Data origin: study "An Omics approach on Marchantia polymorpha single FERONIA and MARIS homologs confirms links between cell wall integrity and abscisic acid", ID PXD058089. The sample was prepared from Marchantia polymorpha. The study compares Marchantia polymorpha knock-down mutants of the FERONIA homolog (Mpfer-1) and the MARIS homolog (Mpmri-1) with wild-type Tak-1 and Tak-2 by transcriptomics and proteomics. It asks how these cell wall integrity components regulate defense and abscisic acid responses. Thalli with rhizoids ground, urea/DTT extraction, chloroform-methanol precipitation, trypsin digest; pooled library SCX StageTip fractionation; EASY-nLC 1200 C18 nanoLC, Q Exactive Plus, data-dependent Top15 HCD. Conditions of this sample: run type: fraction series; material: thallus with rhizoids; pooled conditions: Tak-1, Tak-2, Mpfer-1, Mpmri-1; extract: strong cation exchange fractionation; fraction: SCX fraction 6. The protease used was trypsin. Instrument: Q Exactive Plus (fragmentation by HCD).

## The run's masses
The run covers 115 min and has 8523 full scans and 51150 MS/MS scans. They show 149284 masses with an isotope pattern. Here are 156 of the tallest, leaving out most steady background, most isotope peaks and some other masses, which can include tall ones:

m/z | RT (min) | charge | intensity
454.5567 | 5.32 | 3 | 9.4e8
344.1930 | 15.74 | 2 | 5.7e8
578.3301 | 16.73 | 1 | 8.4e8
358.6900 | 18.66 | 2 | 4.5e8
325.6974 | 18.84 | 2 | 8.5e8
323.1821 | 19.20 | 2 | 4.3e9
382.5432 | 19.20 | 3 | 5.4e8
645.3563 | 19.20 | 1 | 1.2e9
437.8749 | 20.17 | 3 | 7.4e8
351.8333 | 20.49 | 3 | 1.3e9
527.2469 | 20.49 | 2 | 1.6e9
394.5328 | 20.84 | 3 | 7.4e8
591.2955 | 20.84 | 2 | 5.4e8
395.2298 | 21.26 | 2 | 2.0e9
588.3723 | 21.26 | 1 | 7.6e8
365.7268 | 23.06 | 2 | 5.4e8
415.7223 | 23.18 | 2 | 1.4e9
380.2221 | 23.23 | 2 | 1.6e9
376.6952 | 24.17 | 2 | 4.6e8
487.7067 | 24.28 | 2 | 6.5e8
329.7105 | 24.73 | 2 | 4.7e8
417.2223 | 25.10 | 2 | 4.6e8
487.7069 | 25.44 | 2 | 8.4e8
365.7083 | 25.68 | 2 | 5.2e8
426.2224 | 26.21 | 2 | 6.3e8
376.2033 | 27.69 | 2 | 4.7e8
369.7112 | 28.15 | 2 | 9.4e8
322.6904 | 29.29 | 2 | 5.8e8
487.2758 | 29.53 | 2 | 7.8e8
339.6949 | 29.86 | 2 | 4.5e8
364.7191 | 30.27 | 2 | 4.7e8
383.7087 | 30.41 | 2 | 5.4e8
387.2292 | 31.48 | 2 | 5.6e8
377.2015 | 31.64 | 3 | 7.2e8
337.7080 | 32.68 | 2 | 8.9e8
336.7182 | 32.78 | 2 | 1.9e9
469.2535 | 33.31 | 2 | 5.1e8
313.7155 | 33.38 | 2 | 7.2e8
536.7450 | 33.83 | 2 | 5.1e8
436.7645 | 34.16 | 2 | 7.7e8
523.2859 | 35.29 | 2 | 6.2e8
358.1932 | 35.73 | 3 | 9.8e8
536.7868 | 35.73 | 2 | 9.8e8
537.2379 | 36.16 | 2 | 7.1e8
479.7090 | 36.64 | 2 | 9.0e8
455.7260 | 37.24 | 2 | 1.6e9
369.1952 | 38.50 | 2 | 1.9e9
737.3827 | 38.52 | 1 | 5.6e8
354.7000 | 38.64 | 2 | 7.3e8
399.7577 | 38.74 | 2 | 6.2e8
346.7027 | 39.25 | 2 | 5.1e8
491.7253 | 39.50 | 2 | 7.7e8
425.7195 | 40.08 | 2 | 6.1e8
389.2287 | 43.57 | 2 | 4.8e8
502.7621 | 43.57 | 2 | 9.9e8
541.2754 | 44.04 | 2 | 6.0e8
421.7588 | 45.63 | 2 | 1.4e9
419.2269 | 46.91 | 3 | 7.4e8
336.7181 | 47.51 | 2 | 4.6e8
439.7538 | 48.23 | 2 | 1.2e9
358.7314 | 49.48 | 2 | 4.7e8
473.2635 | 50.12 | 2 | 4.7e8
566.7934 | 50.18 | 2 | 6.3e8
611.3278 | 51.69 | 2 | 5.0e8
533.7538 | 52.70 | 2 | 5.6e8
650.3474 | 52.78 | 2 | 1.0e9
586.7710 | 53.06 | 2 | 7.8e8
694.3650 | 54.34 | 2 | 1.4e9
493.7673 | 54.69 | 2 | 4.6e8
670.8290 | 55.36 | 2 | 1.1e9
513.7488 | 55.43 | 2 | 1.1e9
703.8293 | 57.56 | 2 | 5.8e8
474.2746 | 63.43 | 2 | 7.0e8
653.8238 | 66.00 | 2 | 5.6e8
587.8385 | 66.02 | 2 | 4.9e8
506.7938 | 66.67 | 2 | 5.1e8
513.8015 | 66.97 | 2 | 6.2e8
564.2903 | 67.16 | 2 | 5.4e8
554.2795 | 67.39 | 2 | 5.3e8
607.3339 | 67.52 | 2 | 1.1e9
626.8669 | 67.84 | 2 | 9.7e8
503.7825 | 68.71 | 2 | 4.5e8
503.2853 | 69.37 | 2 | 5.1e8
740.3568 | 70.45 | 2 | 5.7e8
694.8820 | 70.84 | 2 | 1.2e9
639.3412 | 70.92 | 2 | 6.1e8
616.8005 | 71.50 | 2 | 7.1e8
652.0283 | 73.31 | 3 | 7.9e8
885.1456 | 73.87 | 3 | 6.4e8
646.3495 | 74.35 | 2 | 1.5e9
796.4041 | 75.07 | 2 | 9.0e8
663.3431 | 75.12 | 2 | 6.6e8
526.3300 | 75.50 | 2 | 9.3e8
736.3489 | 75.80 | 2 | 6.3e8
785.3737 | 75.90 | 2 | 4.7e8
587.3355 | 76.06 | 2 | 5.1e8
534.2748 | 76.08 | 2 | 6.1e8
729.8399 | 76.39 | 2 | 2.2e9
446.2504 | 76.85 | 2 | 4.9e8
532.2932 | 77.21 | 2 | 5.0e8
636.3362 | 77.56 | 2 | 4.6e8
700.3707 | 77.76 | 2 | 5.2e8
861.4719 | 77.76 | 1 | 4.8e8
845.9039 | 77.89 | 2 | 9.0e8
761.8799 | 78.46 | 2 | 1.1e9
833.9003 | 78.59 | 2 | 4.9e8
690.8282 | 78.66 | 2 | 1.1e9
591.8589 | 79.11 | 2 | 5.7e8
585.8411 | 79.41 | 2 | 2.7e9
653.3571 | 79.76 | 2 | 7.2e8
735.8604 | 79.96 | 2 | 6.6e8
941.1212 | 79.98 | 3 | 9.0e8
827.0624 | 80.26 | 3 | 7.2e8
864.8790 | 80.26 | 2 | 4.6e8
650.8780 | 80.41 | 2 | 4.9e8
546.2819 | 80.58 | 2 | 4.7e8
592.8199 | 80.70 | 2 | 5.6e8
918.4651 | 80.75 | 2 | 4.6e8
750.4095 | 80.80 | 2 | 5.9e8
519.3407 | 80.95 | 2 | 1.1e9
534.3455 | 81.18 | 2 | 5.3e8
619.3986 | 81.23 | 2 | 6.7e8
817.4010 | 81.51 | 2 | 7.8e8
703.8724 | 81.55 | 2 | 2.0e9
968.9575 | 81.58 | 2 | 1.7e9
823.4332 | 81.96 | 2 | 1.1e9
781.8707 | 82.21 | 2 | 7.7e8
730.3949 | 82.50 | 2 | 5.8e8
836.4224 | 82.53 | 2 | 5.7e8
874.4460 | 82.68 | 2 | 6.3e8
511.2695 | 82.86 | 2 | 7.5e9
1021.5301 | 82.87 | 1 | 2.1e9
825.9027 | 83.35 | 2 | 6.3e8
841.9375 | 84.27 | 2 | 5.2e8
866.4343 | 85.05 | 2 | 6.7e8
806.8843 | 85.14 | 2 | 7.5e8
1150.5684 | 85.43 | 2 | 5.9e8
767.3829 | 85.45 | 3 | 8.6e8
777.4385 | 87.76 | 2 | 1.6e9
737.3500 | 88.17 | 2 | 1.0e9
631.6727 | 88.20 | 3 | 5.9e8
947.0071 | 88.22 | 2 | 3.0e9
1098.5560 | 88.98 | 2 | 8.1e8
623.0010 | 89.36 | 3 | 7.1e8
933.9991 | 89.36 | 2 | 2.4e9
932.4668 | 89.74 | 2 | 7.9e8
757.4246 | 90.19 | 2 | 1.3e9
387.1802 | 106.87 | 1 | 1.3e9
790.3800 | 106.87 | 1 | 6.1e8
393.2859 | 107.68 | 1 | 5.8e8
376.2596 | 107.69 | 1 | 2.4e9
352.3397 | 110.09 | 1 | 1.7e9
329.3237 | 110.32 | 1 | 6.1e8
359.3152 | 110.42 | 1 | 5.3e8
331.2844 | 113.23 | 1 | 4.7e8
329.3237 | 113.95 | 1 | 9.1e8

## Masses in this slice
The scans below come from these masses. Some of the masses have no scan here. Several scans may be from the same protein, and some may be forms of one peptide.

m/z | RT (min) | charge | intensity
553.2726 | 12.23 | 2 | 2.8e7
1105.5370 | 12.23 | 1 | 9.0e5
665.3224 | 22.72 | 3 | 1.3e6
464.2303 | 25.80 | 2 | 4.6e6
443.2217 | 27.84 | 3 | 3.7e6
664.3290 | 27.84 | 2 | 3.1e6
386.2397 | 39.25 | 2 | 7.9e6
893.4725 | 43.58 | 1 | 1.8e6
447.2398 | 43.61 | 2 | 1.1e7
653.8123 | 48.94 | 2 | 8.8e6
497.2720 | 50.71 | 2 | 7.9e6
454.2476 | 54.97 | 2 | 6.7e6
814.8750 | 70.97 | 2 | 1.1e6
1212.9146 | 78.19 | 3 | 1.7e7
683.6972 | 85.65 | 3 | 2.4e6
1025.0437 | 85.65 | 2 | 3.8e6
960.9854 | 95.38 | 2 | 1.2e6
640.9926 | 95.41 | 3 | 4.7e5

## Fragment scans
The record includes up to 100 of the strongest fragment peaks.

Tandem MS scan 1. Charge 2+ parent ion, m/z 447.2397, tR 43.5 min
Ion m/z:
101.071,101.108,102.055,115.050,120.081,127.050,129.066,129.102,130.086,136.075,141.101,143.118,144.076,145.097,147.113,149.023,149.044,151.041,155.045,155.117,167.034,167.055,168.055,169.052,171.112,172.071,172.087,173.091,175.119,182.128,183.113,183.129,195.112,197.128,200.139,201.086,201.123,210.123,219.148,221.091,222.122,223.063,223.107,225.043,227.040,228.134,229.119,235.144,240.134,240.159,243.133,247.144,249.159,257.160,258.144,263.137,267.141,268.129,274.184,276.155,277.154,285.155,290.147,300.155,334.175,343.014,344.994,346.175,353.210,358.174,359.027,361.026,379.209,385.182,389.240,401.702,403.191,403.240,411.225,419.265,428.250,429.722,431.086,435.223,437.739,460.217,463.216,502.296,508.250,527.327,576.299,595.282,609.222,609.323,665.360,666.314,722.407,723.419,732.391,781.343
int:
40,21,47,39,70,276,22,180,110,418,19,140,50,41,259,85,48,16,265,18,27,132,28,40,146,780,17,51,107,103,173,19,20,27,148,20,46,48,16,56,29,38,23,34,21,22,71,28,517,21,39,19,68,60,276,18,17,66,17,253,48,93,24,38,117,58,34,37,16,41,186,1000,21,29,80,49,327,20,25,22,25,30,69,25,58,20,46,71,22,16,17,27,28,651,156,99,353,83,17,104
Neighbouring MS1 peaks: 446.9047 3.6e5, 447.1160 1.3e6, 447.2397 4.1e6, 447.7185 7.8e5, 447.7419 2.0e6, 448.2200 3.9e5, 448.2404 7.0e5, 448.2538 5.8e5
Ions assigned:
y1	147.113
y2	276.155
y3	389.240
y5	609.323
y6	722.407
b2	172.071
b3	285.155
y1-H2O	129.102
y1-NH3	130.086
y2-H2O	258.144
y4-H2O	428.250
b2-NH3	155.045
b3-H2O	267.141
b3-NH3	268.129
a2	144.076
a3	257.160
internal-GLE	300.155
internal-LYG	334.175
internal-YGLE	463.216
imm(K)	101.108
imm(E)	102.055
imm(Y)	136.075
Likeliest peptide: GNLYGLEK (prob. 0.98)
Protein: HTH La-type RNA-binding domain-containing protein (AXG93_3932s1120, A0A176VHF9)

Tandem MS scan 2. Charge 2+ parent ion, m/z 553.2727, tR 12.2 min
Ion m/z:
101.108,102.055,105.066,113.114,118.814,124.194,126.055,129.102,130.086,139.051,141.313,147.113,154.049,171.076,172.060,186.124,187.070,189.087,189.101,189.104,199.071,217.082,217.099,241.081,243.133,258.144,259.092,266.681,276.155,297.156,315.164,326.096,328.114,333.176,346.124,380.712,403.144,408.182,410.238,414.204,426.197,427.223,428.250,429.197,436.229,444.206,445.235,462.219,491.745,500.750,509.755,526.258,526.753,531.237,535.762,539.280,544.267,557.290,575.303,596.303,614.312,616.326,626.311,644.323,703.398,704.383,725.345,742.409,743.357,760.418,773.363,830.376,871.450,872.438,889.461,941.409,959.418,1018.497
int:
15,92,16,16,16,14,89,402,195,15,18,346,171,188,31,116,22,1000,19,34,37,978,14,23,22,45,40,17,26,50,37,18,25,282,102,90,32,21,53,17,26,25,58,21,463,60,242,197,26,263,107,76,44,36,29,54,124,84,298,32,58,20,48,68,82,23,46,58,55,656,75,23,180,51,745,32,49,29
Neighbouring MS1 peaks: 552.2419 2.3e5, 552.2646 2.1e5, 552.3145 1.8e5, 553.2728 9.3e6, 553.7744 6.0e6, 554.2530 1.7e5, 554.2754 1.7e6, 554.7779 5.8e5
Ions assigned:
y1	147.113
y2	276.155
y3	333.176
y4	462.219
y5	575.303
y6	703.398
y7	760.418
y7++	380.712
y8	889.461
y8++	445.235
y9	1018.497
y9++	509.755
b2	217.082
b3	346.124
b4	403.144
b5	531.237
b6	644.323
b7	773.363
y1-H2O	129.102
y1-NH3	130.086
y2-H2O	258.144
y3-H2O	315.164
y4-H2O	444.206
y5-H2O	557.290
y7-H2O	742.409
y8-H2O	871.450
y8-NH3	872.438
y8-H2O++	436.229
y9-H2O++	500.750
b2-H2O	199.071
b3-H2O	328.114
b6-H2O	626.311
a2	189.087
a6	616.326
precursor-H2O++	544.267
internal-GK	186.124
internal-EG	187.070
internal-EE-H2O	241.081
internal-LE	243.133
internal-EE	259.092
internal-EGKL	428.250
internal-LEGE	429.197
imm(K)	101.108
imm(E)	102.055
Likeliest peptide: SEEGKLEGEK (prob. 0.99)
Protein: HTH La-type RNA-binding domain-containing protein (AXG93_3932s1120, A0A176VHF9)

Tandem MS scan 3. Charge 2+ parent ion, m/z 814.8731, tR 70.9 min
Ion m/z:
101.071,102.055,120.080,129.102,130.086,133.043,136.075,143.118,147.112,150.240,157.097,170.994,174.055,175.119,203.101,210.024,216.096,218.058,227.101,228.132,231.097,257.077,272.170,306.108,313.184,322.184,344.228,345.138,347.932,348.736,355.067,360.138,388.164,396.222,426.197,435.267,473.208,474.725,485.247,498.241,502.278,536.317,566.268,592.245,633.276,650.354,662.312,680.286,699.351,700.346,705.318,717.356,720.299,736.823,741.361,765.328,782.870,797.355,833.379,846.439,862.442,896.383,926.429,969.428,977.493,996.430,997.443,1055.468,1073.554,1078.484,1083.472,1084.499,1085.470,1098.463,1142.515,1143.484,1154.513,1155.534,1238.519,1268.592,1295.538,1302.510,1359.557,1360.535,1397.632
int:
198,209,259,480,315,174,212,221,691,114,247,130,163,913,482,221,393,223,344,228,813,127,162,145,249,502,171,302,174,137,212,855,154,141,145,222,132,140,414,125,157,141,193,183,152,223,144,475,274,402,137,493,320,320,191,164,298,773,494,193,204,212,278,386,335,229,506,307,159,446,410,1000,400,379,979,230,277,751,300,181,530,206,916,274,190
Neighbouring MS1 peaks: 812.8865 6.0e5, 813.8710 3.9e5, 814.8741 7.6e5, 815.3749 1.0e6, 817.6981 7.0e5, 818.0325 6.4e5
Ions assigned:
y1	175.119
y2	322.184
y3	435.267
y4	536.317
y5	650.354
y7	926.429
y8	1055.468
y9	1142.515
y10	1302.510
y11	1359.557
y11++	680.286
y12++	736.823
y13++	765.328
b2	157.097
a2	129.102
precursor-CH4SO++	782.870
internal-GIG	228.132
internal-GIGC(+57.02)	388.164
imm(E)	102.055
imm(F)	120.080
imm(C(cam))	133.043
Likeliest peptide: VGIGC(+57.02)SEEM(+15.99)NTLFR (prob. 0.99)
Protein: HTH La-type RNA-binding domain-containing protein (AXG93_3932s1120, A0A176VHF9)
Probable second peptide in the scan: TEELASYLQEQC(+57.02)R (2+, m/z 813.87): b2 231.097, b3 360.138, y4 592.245, y5 720.299, y8 1083.472, y9 1154.513

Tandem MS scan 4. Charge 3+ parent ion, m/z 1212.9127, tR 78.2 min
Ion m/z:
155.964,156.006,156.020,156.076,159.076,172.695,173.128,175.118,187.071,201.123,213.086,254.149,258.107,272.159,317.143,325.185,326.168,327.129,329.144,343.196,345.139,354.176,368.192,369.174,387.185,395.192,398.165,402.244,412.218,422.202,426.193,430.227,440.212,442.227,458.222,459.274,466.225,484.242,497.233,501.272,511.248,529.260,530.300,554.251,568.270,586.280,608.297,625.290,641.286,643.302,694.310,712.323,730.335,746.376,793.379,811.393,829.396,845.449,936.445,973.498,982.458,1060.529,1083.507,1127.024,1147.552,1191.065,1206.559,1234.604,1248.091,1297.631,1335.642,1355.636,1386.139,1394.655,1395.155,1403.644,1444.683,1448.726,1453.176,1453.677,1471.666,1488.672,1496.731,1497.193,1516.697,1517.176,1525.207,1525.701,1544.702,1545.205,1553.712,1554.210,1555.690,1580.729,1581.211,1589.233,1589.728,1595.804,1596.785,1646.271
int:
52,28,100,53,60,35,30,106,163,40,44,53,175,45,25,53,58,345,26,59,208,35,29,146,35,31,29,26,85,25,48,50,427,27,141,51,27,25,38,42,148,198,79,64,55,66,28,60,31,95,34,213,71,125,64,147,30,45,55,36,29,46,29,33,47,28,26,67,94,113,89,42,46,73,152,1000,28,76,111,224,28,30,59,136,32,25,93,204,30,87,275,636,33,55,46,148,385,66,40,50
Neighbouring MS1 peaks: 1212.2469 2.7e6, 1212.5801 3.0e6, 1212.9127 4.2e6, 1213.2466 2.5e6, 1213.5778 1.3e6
Ions assigned:
y1	175.118
y4	402.244
y5	459.274
y6	530.300
y8	746.376
y9	845.449
y10	973.498
y11	1060.529
y12	1147.552
y13	1234.604
y14	1335.642
y15	1448.726
y16	1595.804
y20++	982.458
y22++	1083.507
y23++	1127.024
y24++	1191.065
y25++	1248.091
y26++	1297.631
y28++	1403.644
y29++	1453.176
y30++	1496.731
y31++	1525.207
y32++	1553.712
y33++	1589.233
b2	187.071
b3	258.107
b4	345.139
b5	458.222
b6	529.260
b7	586.280
b8	643.302
b9	730.335
b10	829.396
b31++	1488.672
y28-H2O++	1394.655
y28-NH3++	1395.155
y29-NH3++	1444.683
y31-NH3++	1516.697
y32-NH3++	1545.205
y33-NH3++	1580.729
b4-H2O	327.129
b5-H2O	440.212
b6-H2O	511.248
b7-H2O	568.270
b8-H2O	625.290
b9-H2O	712.323
b10-H2O	811.393
b32-NH3++	1544.702
a2	159.076
a4	317.143
a5	430.227
precursor-NH3+++	1206.559
internal-SL-CO	173.128
internal-SL	201.123
internal-PD	213.086
internal-ASL-H2O	254.149
internal-ASL	272.159
internal-DVN	329.144
internal-AASL	343.196
internal-VSEA	387.185
internal-PDVN	426.193
internal-PDVNQ	554.251
internal-PDVNQS	641.286
y29++ iso1	1453.677
y31++ iso1	1525.701
y32++ iso1	1554.210
y33++ iso1	1589.728
Likeliest peptide: DAASLAGGSVPDVNQSTTGSSHFLTSSSQVSEAGGAVR isolated at M+2 (prob. 0.95)
Protein: HTH La-type RNA-binding domain-containing protein (AXG93_3932s1120, A0A176VHF9)

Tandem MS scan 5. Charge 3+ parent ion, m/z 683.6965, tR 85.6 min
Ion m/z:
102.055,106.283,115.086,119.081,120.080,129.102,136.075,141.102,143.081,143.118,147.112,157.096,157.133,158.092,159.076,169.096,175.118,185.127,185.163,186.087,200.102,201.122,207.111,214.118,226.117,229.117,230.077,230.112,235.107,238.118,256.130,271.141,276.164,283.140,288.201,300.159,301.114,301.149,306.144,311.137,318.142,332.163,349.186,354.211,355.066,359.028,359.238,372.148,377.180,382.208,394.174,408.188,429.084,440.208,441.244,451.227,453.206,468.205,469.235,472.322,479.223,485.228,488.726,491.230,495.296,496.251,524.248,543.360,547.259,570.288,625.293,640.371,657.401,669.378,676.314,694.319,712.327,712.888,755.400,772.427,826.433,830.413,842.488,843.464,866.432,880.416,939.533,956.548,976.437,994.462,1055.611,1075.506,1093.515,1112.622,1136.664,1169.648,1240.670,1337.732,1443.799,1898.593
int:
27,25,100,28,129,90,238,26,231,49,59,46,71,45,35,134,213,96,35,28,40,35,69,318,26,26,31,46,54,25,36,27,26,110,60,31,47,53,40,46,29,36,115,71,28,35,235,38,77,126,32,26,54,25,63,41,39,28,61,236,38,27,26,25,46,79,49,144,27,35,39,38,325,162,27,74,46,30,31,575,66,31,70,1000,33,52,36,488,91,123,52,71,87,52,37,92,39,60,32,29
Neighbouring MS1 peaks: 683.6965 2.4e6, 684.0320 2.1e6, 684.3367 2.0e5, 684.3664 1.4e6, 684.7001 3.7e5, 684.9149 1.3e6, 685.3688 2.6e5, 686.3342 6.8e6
Ions assigned:
y1	175.118
y2	288.201
y3	359.238
y4	472.322
y5	543.360
y6	657.401
y7	772.427
y8	843.464
y9	956.548
y10	1055.611
y12	1169.648
y14++	669.378
y15++	712.888
b2	143.081
b3	214.118
b4	377.180
b5	524.248
b6	625.293
b7	712.327
b9	880.416
b11	994.462
b12	1093.515
y1-NH3	158.092
y6-NH3	640.371
y7-NH3	755.400
y8-NH3	826.433
b7-H2O	694.319
b11-H2O	976.437
b12-H2O	1075.506
a2	115.086
a4	349.186
a5	496.251
internal-GV-CO	129.102
internal-PA-CO	141.102
internal-GV	157.096
internal-IA-CO	157.133
internal-PA	169.096
internal-IA	185.127
internal-NA	186.087
internal-AY-CO	207.111
internal-PAG	226.117
internal-DN	230.077
internal-AY	235.107
internal-SPA-H2O	238.118
internal-SPA	256.130
internal-PAGG	283.140
internal-ADN	301.114
internal-AAY	306.144
internal-YF	311.137
internal-ADNA	372.148
internal-PAGGV	382.208
imm(F)	120.080
imm(Y)	136.075
Likeliest peptide: AAAYFTSPAGGVIADNAIALR (prob. 0.99)
Protein: HTH La-type RNA-binding domain-containing protein (AXG93_3932s1120, A0A176VHF9)

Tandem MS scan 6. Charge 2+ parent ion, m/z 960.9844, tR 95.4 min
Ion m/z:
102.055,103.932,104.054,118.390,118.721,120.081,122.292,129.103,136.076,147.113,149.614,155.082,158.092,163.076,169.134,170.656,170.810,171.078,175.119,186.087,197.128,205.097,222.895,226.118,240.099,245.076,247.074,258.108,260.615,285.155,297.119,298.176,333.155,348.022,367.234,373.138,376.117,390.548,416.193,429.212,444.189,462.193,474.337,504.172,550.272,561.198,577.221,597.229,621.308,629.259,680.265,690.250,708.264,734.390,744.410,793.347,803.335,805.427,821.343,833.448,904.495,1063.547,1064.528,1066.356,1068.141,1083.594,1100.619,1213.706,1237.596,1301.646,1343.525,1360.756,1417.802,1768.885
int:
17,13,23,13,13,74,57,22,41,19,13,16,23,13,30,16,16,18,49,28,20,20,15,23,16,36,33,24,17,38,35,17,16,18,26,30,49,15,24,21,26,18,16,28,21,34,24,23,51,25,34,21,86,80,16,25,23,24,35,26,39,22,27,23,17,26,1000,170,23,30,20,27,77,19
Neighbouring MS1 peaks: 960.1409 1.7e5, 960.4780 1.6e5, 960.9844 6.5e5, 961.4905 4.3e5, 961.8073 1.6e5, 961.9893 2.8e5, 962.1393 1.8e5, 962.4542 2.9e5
Ions assigned:
y1	175.119
y4	550.272
y5	621.308
y6	734.390
y7	833.448
y8	904.495
y10	1100.619
y11	1213.706
y12	1360.756
y13	1417.802
b2	247.074
b3	376.117
b4	504.172
b5	561.198
b6	708.264
b7	821.343
y1-NH3	158.092
y10-NH3	1083.594
b6-H2O	690.250
b7-H2O	803.335
a6	680.265
internal-PV-CO	169.134
internal-QG	186.087
internal-PV	197.128
internal-GF	205.097
internal-EQ-H2O	240.099
internal-DE	245.076
internal-EQ	258.108
internal-QGF	333.155
internal-PVAV	367.234
imm(E)	102.055
imm(M)	104.054
imm(F)	120.081
Likeliest peptide: MDEQGFIPVAVIANFNR (prob. 0.99)
Protein: HTH La-type RNA-binding domain-containing protein (AXG93_3932s1120, A0A176VHF9)

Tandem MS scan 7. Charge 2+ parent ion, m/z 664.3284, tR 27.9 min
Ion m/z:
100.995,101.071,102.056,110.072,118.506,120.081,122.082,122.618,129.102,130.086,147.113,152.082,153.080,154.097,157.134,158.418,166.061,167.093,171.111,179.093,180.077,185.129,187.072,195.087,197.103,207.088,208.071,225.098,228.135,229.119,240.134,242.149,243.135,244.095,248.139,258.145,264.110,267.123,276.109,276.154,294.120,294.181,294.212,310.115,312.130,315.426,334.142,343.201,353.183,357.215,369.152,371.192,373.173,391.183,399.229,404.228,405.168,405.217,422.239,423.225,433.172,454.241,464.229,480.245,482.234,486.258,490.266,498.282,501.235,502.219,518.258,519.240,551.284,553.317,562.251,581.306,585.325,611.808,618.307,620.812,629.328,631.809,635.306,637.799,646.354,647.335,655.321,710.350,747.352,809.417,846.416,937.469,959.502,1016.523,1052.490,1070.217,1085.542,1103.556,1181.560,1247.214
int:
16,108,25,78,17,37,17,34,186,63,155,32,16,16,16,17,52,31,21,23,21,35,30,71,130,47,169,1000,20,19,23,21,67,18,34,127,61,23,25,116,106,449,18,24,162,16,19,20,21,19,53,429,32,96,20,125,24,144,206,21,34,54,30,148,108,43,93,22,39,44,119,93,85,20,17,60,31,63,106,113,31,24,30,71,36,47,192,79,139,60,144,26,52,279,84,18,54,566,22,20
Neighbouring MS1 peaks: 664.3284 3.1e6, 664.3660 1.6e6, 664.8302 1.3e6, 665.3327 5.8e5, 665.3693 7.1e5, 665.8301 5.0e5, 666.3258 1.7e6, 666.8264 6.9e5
Ions assigned:
y1	147.113
y2	276.154
y3	391.183
y4	519.240
y5	618.307
y6	747.352
y7	846.416
y8	959.502
y9	1016.523
y10	1103.556
y11++	620.812
b2	225.098
b3	312.130
b4	369.152
b5	482.234
b6	581.306
b7	710.350
b8	809.417
b9	937.469
b10	1052.490
y1-H2O	129.102
y1-NH3	130.086
y2-H2O	258.145
y3-H2O	373.173
y4-H2O	501.235
y4-NH3	502.219
y10-H2O	1085.542
y11-H2O++	611.808
b2-H2O	207.088
b3-H2O	294.120
b5-H2O	464.229
a2	197.103
a5	454.241
precursor-H2O++	655.321
internal-GL	171.111
internal-VQ	228.135
internal-VE	229.119
internal-QD	244.095
internal-SGLV	357.215
imm(Q)	101.071
imm(E)	102.056
imm(H)	110.072
Likeliest peptide: SHSGLVEVQDEK (prob. 0.99)
Protein: HTH La-type RNA-binding domain-containing protein (AXG93_3932s1120, A0A176VHF9)

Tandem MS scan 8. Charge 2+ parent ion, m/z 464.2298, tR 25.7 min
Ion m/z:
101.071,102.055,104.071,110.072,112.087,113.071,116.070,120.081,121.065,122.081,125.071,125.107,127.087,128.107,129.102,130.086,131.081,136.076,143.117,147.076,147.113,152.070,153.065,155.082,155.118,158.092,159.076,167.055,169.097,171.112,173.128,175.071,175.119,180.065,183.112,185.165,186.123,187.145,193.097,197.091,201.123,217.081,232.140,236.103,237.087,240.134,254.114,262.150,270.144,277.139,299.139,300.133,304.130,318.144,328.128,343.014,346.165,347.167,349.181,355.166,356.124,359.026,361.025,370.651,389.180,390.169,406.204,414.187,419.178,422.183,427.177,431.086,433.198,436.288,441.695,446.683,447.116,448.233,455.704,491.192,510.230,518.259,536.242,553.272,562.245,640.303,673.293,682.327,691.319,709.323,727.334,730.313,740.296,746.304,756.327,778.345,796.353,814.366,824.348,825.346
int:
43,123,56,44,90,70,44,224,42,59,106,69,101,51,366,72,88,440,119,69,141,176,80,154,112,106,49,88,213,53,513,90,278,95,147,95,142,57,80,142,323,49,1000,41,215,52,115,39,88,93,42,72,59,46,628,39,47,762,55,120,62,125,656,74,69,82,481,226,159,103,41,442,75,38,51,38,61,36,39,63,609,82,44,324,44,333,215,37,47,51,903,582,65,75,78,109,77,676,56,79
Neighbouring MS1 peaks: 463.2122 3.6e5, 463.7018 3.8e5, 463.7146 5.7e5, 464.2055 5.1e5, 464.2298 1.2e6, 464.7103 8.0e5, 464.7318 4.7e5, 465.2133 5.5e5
Ions assigned:
y1	175.119
y2	262.150
y3	349.181
y4	406.204
y5	553.272
y5++	277.139
y6	640.303
y7	727.334
y8	814.366
b2	201.123
y1-NH3	158.092
y4-NH3	389.180
y5-NH3	536.242
y7-H2O	709.323
y7-H2O++	355.166
y8-H2O	796.353
b2-H2O	183.112
b3-H2O	270.144
a2	173.128
imm(R-NH3)	112.087
imm(F)	120.081
Likeliest peptide: LSSSFGSSR (prob. 0.99)
Protein: HTH La-type RNA-binding domain-containing protein (AXG93_3932s1120, A0A176VHF9)

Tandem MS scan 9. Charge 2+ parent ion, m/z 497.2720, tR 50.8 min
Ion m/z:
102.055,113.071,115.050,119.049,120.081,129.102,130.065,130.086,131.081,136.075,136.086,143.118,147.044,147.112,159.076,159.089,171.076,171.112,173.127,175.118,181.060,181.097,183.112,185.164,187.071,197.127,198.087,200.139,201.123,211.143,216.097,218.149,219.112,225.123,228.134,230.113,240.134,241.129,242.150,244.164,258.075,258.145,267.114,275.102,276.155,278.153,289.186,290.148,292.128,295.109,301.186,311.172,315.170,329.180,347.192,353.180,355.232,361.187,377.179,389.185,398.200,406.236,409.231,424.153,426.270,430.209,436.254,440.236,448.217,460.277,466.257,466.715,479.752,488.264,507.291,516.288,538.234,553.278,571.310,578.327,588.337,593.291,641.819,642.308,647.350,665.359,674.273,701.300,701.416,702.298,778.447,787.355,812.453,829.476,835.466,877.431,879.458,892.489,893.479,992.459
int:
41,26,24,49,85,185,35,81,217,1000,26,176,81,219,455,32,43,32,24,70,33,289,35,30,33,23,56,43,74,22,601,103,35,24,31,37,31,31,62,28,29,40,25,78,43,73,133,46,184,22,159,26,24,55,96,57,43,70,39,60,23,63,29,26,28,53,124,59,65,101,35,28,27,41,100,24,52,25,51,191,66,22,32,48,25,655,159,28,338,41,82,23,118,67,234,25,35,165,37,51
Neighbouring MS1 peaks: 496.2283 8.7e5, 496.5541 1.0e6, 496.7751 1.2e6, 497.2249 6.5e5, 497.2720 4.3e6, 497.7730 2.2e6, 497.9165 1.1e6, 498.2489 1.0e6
Ions assigned:
y1	147.112
y2	218.149
y3	289.186
y4	436.254
y5	507.291
y6	578.327
y7	665.359
y8	778.447
y9	835.466
y10	892.489
b2	159.076
b3	216.097
b4	329.180
y1-H2O	129.102
y1-NH3	130.086
y2-H2O	200.139
y2-NH3	201.123
y7-H2O	647.350
y9-H2O++	409.231
b3-H2O	198.087
b4-H2O	311.172
b5-H2O	398.200
a2	131.081
a4	301.186
precursor-H2O++	488.264
internal-GG	115.050
internal-GL-CO	143.118
internal-GL	171.112
internal-AF	219.112
internal-GGL	228.134
internal-SAA	230.113
internal-GLS-H2O	240.134
internal-GLS	258.145
internal-AAF	290.148
internal-AAFA	361.187
internal-SAAF	377.179
imm(F)	120.081
Likeliest peptide: TGGLSAAFAAK (prob. 0.99)
Protein: HTH La-type RNA-binding domain-containing protein (AXG93_3932s1120, A0A176VHF9)

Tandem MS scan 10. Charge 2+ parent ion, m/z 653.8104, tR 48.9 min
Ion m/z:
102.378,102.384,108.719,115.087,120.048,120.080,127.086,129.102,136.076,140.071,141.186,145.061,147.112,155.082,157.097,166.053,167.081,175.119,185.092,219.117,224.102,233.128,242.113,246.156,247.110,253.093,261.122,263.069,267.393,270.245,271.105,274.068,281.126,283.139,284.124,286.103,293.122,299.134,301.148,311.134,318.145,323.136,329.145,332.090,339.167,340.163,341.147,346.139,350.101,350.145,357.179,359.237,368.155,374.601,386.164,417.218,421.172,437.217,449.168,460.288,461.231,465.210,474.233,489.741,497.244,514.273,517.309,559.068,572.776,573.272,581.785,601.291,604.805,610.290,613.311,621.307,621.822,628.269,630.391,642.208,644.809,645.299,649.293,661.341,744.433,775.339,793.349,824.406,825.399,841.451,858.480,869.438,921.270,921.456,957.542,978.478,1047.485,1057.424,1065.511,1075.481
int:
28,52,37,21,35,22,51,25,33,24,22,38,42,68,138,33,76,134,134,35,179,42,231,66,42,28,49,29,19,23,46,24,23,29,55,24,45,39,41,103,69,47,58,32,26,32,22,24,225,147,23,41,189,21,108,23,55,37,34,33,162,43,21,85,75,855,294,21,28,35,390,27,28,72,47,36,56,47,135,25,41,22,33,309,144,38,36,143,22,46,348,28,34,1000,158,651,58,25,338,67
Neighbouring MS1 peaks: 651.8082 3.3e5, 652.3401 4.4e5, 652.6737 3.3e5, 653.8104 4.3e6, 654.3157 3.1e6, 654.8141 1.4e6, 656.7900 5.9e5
Ions assigned:
y1	175.119
y3	417.218
y4	514.273
y5	661.341
y6	824.406
y7	921.456
y7++	461.231
y8	978.478
y8++	489.741
y9	1065.511
y10++	581.785
y11++	610.290
b2	145.061
b3	242.113
b4	329.145
b5	386.164
b8	793.349
y4-NH3	497.244
y10-H2O++	572.776
y10-NH3++	573.272
y11-H2O++	601.291
b3-H2O	224.102
b4-H2O	311.134
b5-H2O	368.155
b6-H2O	465.210
b7-H2O	628.269
b8-H2O	775.339
a4	301.148
precursor-H2O++	644.809
precursor-NH3++	645.299
internal-GP-CO	127.086
internal-GP	155.082
internal-PS-CO	157.097
internal-PS-H2O	167.081
internal-PS	185.092
internal-PY-CO	233.128
internal-PY	261.122
internal-GPSG	299.134
internal-GPY	318.145
internal-PSGP	339.167
internal-PNQ	340.163
internal-PSGPYF	649.293
imm(F)	120.080
imm(Y)	136.076
Likeliest peptide: SGPSGPYFPNQR (prob. 0.99)
Protein: HTH La-type RNA-binding domain-containing protein (AXG93_3932s1120, A0A176VHF9)
Probable second peptide in the scan: SDM(+15.99)VNNLGTIAR (2+, m/z 653.83): y2 246.156, b3 350.101, y3 359.237, b4 449.168, y4 460.288, y5 517.309, y6 630.391, y7 744.433, y8 858.480, y9 957.542

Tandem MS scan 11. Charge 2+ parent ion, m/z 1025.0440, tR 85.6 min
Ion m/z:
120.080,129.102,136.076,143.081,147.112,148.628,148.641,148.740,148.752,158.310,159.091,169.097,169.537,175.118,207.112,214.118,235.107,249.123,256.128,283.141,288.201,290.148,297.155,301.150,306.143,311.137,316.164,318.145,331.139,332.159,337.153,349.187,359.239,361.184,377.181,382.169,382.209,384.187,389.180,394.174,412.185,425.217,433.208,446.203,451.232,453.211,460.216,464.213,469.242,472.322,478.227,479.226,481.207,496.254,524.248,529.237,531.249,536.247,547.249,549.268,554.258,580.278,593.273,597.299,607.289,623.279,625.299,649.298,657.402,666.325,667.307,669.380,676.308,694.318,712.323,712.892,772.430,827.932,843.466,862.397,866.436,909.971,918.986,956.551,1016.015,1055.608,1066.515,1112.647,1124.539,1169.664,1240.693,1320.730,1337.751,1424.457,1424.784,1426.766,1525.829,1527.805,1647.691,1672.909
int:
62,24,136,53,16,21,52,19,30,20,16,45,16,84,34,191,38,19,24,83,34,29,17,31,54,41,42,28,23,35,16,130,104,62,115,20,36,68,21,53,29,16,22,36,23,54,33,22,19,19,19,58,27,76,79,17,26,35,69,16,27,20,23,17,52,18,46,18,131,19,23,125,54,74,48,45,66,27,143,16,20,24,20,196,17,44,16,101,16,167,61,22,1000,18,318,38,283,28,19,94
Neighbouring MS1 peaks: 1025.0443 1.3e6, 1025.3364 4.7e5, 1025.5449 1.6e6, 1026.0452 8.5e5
Same neutral mass as scan 5, at another charge and at about the same time. The peaks in common include that scan's y6, y7, y8, y9, y10, y12, y14++ and y15++.
Ions assigned:
y1	175.118
y2	288.201
y3	359.239
y4	472.322
y6	657.402
y7	772.430
y8	843.466
y9	956.551
y10	1055.608
y11	1112.647
y12	1169.664
y13	1240.693
y14	1337.751
y14++	669.380
y15	1424.784
y15++	712.892
y16	1525.829
y17	1672.909
b2	143.081
b3	214.118
b4	377.181
b5	524.248
b6	625.299
b7	712.323
y14-NH3	1320.730
y18-NH3++	909.971
b6-H2O	607.289
b7-H2O	694.318
a4	349.187
a5	496.254
a6	597.299
internal-PA	169.097
internal-AY-CO	207.112
internal-AY	235.107
internal-FT	249.123
internal-SPA	256.128
internal-PAGG	283.141
internal-AAY	306.143
internal-YF	311.137
internal-PAGGV	382.209
internal-YFT-H2O	394.174
internal-YFT	412.185
internal-FTSP	433.208
internal-AAYF	453.211
imm(F)	120.080
imm(Y)	136.076
Likeliest peptide: AAAYFTSPAGGVIADNAIALR (prob. 0.99)
Protein: HTH La-type RNA-binding domain-containing protein (AXG93_3932s1120, A0A176VHF9)

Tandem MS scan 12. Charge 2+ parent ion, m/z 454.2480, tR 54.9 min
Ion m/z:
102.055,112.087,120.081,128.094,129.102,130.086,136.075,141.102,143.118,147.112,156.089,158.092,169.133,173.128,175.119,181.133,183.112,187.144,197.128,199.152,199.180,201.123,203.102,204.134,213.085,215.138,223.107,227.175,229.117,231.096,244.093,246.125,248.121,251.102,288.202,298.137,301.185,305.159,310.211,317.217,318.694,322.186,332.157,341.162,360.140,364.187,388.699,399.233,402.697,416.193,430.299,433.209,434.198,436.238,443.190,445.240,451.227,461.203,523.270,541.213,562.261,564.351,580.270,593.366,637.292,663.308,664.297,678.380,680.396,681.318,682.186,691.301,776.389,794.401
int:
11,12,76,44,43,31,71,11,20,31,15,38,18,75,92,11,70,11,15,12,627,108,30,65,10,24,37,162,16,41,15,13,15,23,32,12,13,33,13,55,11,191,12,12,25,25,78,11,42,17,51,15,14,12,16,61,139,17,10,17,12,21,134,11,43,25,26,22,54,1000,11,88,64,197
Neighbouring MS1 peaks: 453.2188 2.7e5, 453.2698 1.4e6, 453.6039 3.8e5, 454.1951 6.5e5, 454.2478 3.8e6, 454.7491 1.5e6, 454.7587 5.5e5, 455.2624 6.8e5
Ions assigned:
y1	175.119
y2	322.186
y3	451.227
y4	580.270
y5	681.318
y5++	341.162
y6	794.401
b2	227.175
y1-NH3	158.092
y2-NH3	305.159
y3-NH3	434.198
y4-H2O	562.261
y5-H2O	663.308
y5-NH3	664.297
y5-H2O++	332.157
y6-H2O	776.389
y6-H2O++	388.699
b3-H2O	310.211
a2	199.180
precursor-H2O++	445.240
internal-LT-CO	187.144
internal-LT-H2O	197.128
internal-TE-CO	203.102
internal-TE-H2O	213.085
internal-LT	215.138
internal-TE	231.096
internal-TEE	360.140
imm(E)	102.055
imm(R-NH3)	112.087
imm(F)	120.081
Likeliest peptide: LLTEEFR (prob. 0.99)
Protein: HTH La-type RNA-binding domain-containing protein (AXG93_3932s1120, A0A176VHF9)

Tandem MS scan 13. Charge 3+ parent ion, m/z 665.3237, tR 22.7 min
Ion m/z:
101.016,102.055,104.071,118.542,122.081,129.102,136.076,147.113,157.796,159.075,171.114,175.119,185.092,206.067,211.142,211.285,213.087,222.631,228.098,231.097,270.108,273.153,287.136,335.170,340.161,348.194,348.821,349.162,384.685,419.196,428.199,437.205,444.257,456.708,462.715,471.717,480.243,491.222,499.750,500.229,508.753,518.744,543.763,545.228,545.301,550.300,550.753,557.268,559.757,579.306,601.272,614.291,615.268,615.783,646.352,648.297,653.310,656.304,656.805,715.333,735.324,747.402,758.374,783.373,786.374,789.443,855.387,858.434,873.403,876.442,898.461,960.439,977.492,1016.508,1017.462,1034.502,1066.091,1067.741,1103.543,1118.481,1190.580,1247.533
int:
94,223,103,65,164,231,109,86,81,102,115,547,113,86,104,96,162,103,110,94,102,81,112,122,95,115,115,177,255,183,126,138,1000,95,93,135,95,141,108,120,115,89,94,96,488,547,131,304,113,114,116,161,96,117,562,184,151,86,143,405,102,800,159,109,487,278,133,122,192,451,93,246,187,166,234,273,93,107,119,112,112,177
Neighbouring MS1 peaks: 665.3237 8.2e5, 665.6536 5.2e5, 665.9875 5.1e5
Ions assigned:
y1	175.119
y4	444.257
y4++	222.631
y5	545.301
y5++	273.153
y6	646.352
y7	747.402
y8	876.442
y9	977.492
y10	1034.502
b5	557.268
b6	614.291
b7	715.333
b8	786.374
b9	873.403
b9++	437.205
b10	960.439
b11	1017.462
b12++	559.757
b13	1247.533
y8-H2O	858.434
y9-H2O++	480.243
y10-H2O	1016.508
y10-H2O++	508.753
y11-H2O	1103.543
y12-H2O	1190.580
b7-H2O++	349.162
b8-H2O++	384.685
b9-H2O	855.387
b9-H2O++	428.199
b10-H2O++	471.717
b11-H2O++	500.229
b12-H2O++	550.753
b13-H2O++	615.268
a8	758.374
internal-GT	159.075
internal-PS	185.092
internal-TE-H2O	213.087
internal-TE	231.097
imm(E)	102.055
Likeliest peptide: RTPSDGTASSGTETTTPTAR (prob. 0.90)
Protein: HTH La-type RNA-binding domain-containing protein (AXG93_3932s1120, A0A176VHF9)

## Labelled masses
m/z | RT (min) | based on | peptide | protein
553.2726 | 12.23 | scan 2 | SEEGKLEGEK | HTH La-type RNA-binding domain-containing protein (A0A176VHF9)
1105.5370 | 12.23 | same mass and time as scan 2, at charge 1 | SEEGKLEGEK | HTH La-type RNA-binding domain-containing protein (A0A176VHF9)
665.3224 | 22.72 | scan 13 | RTPSDGTASSGTETTTPTAR | HTH La-type RNA-binding domain-containing protein (A0A176VHF9)
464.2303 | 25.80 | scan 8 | LSSSFGSSR | HTH La-type RNA-binding domain-containing protein (A0A176VHF9)
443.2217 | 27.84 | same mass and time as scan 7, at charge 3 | SHSGLVEVQDEK | HTH La-type RNA-binding domain-containing protein (A0A176VHF9)
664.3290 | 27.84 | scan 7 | SHSGLVEVQDEK | HTH La-type RNA-binding domain-containing protein (A0A176VHF9)
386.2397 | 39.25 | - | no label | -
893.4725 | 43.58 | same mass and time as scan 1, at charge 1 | GNLYGLEK | HTH La-type RNA-binding domain-containing protein (A0A176VHF9)
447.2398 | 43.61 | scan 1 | GNLYGLEK | HTH La-type RNA-binding domain-containing protein (A0A176VHF9)
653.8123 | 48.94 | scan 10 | SGPSGPYFPNQR | HTH La-type RNA-binding domain-containing protein (A0A176VHF9)
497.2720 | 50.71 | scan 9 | TGGLSAAFAAK | HTH La-type RNA-binding domain-containing protein (A0A176VHF9)
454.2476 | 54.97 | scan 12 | LLTEEFR | HTH La-type RNA-binding domain-containing protein (A0A176VHF9)
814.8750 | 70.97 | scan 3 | VGIGC(+57.02)SEEM(+15.99)NTLFR | HTH La-type RNA-binding domain-containing protein (A0A176VHF9)
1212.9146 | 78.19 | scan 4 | DAASLAGGSVPDVNQSTTGSSHFLTSSSQVSEAGGAVR isolated at M+2 | HTH La-type RNA-binding domain-containing protein (A0A176VHF9)
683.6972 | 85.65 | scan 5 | AAAYFTSPAGGVIADNAIALR | HTH La-type RNA-binding domain-containing protein (A0A176VHF9)
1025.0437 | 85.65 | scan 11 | AAAYFTSPAGGVIADNAIALR | HTH La-type RNA-binding domain-containing protein (A0A176VHF9)
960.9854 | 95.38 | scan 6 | MDEQGFIPVAVIANFNR | HTH La-type RNA-binding domain-containing protein (A0A176VHF9)
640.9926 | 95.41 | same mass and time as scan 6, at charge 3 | MDEQGFIPVAVIANFNR | HTH La-type RNA-binding domain-containing protein (A0A176VHF9)

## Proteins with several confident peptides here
- Scans 1, 2, 3, 4, 5, 6, 7, 8, 9, 10, 11, 12 and 13: 12 peptides of HTH La-type RNA-binding domain-containing protein (AXG93_3932s1120, A0A176VHF9). These scans cover residues 474-494, 520-536, 553-564, 594-603, 697-734, 805-815, 930-949, 981-992, 1041-1049, 1113-1126, 1194-1201 and 1226-1232 of its 1289 residues.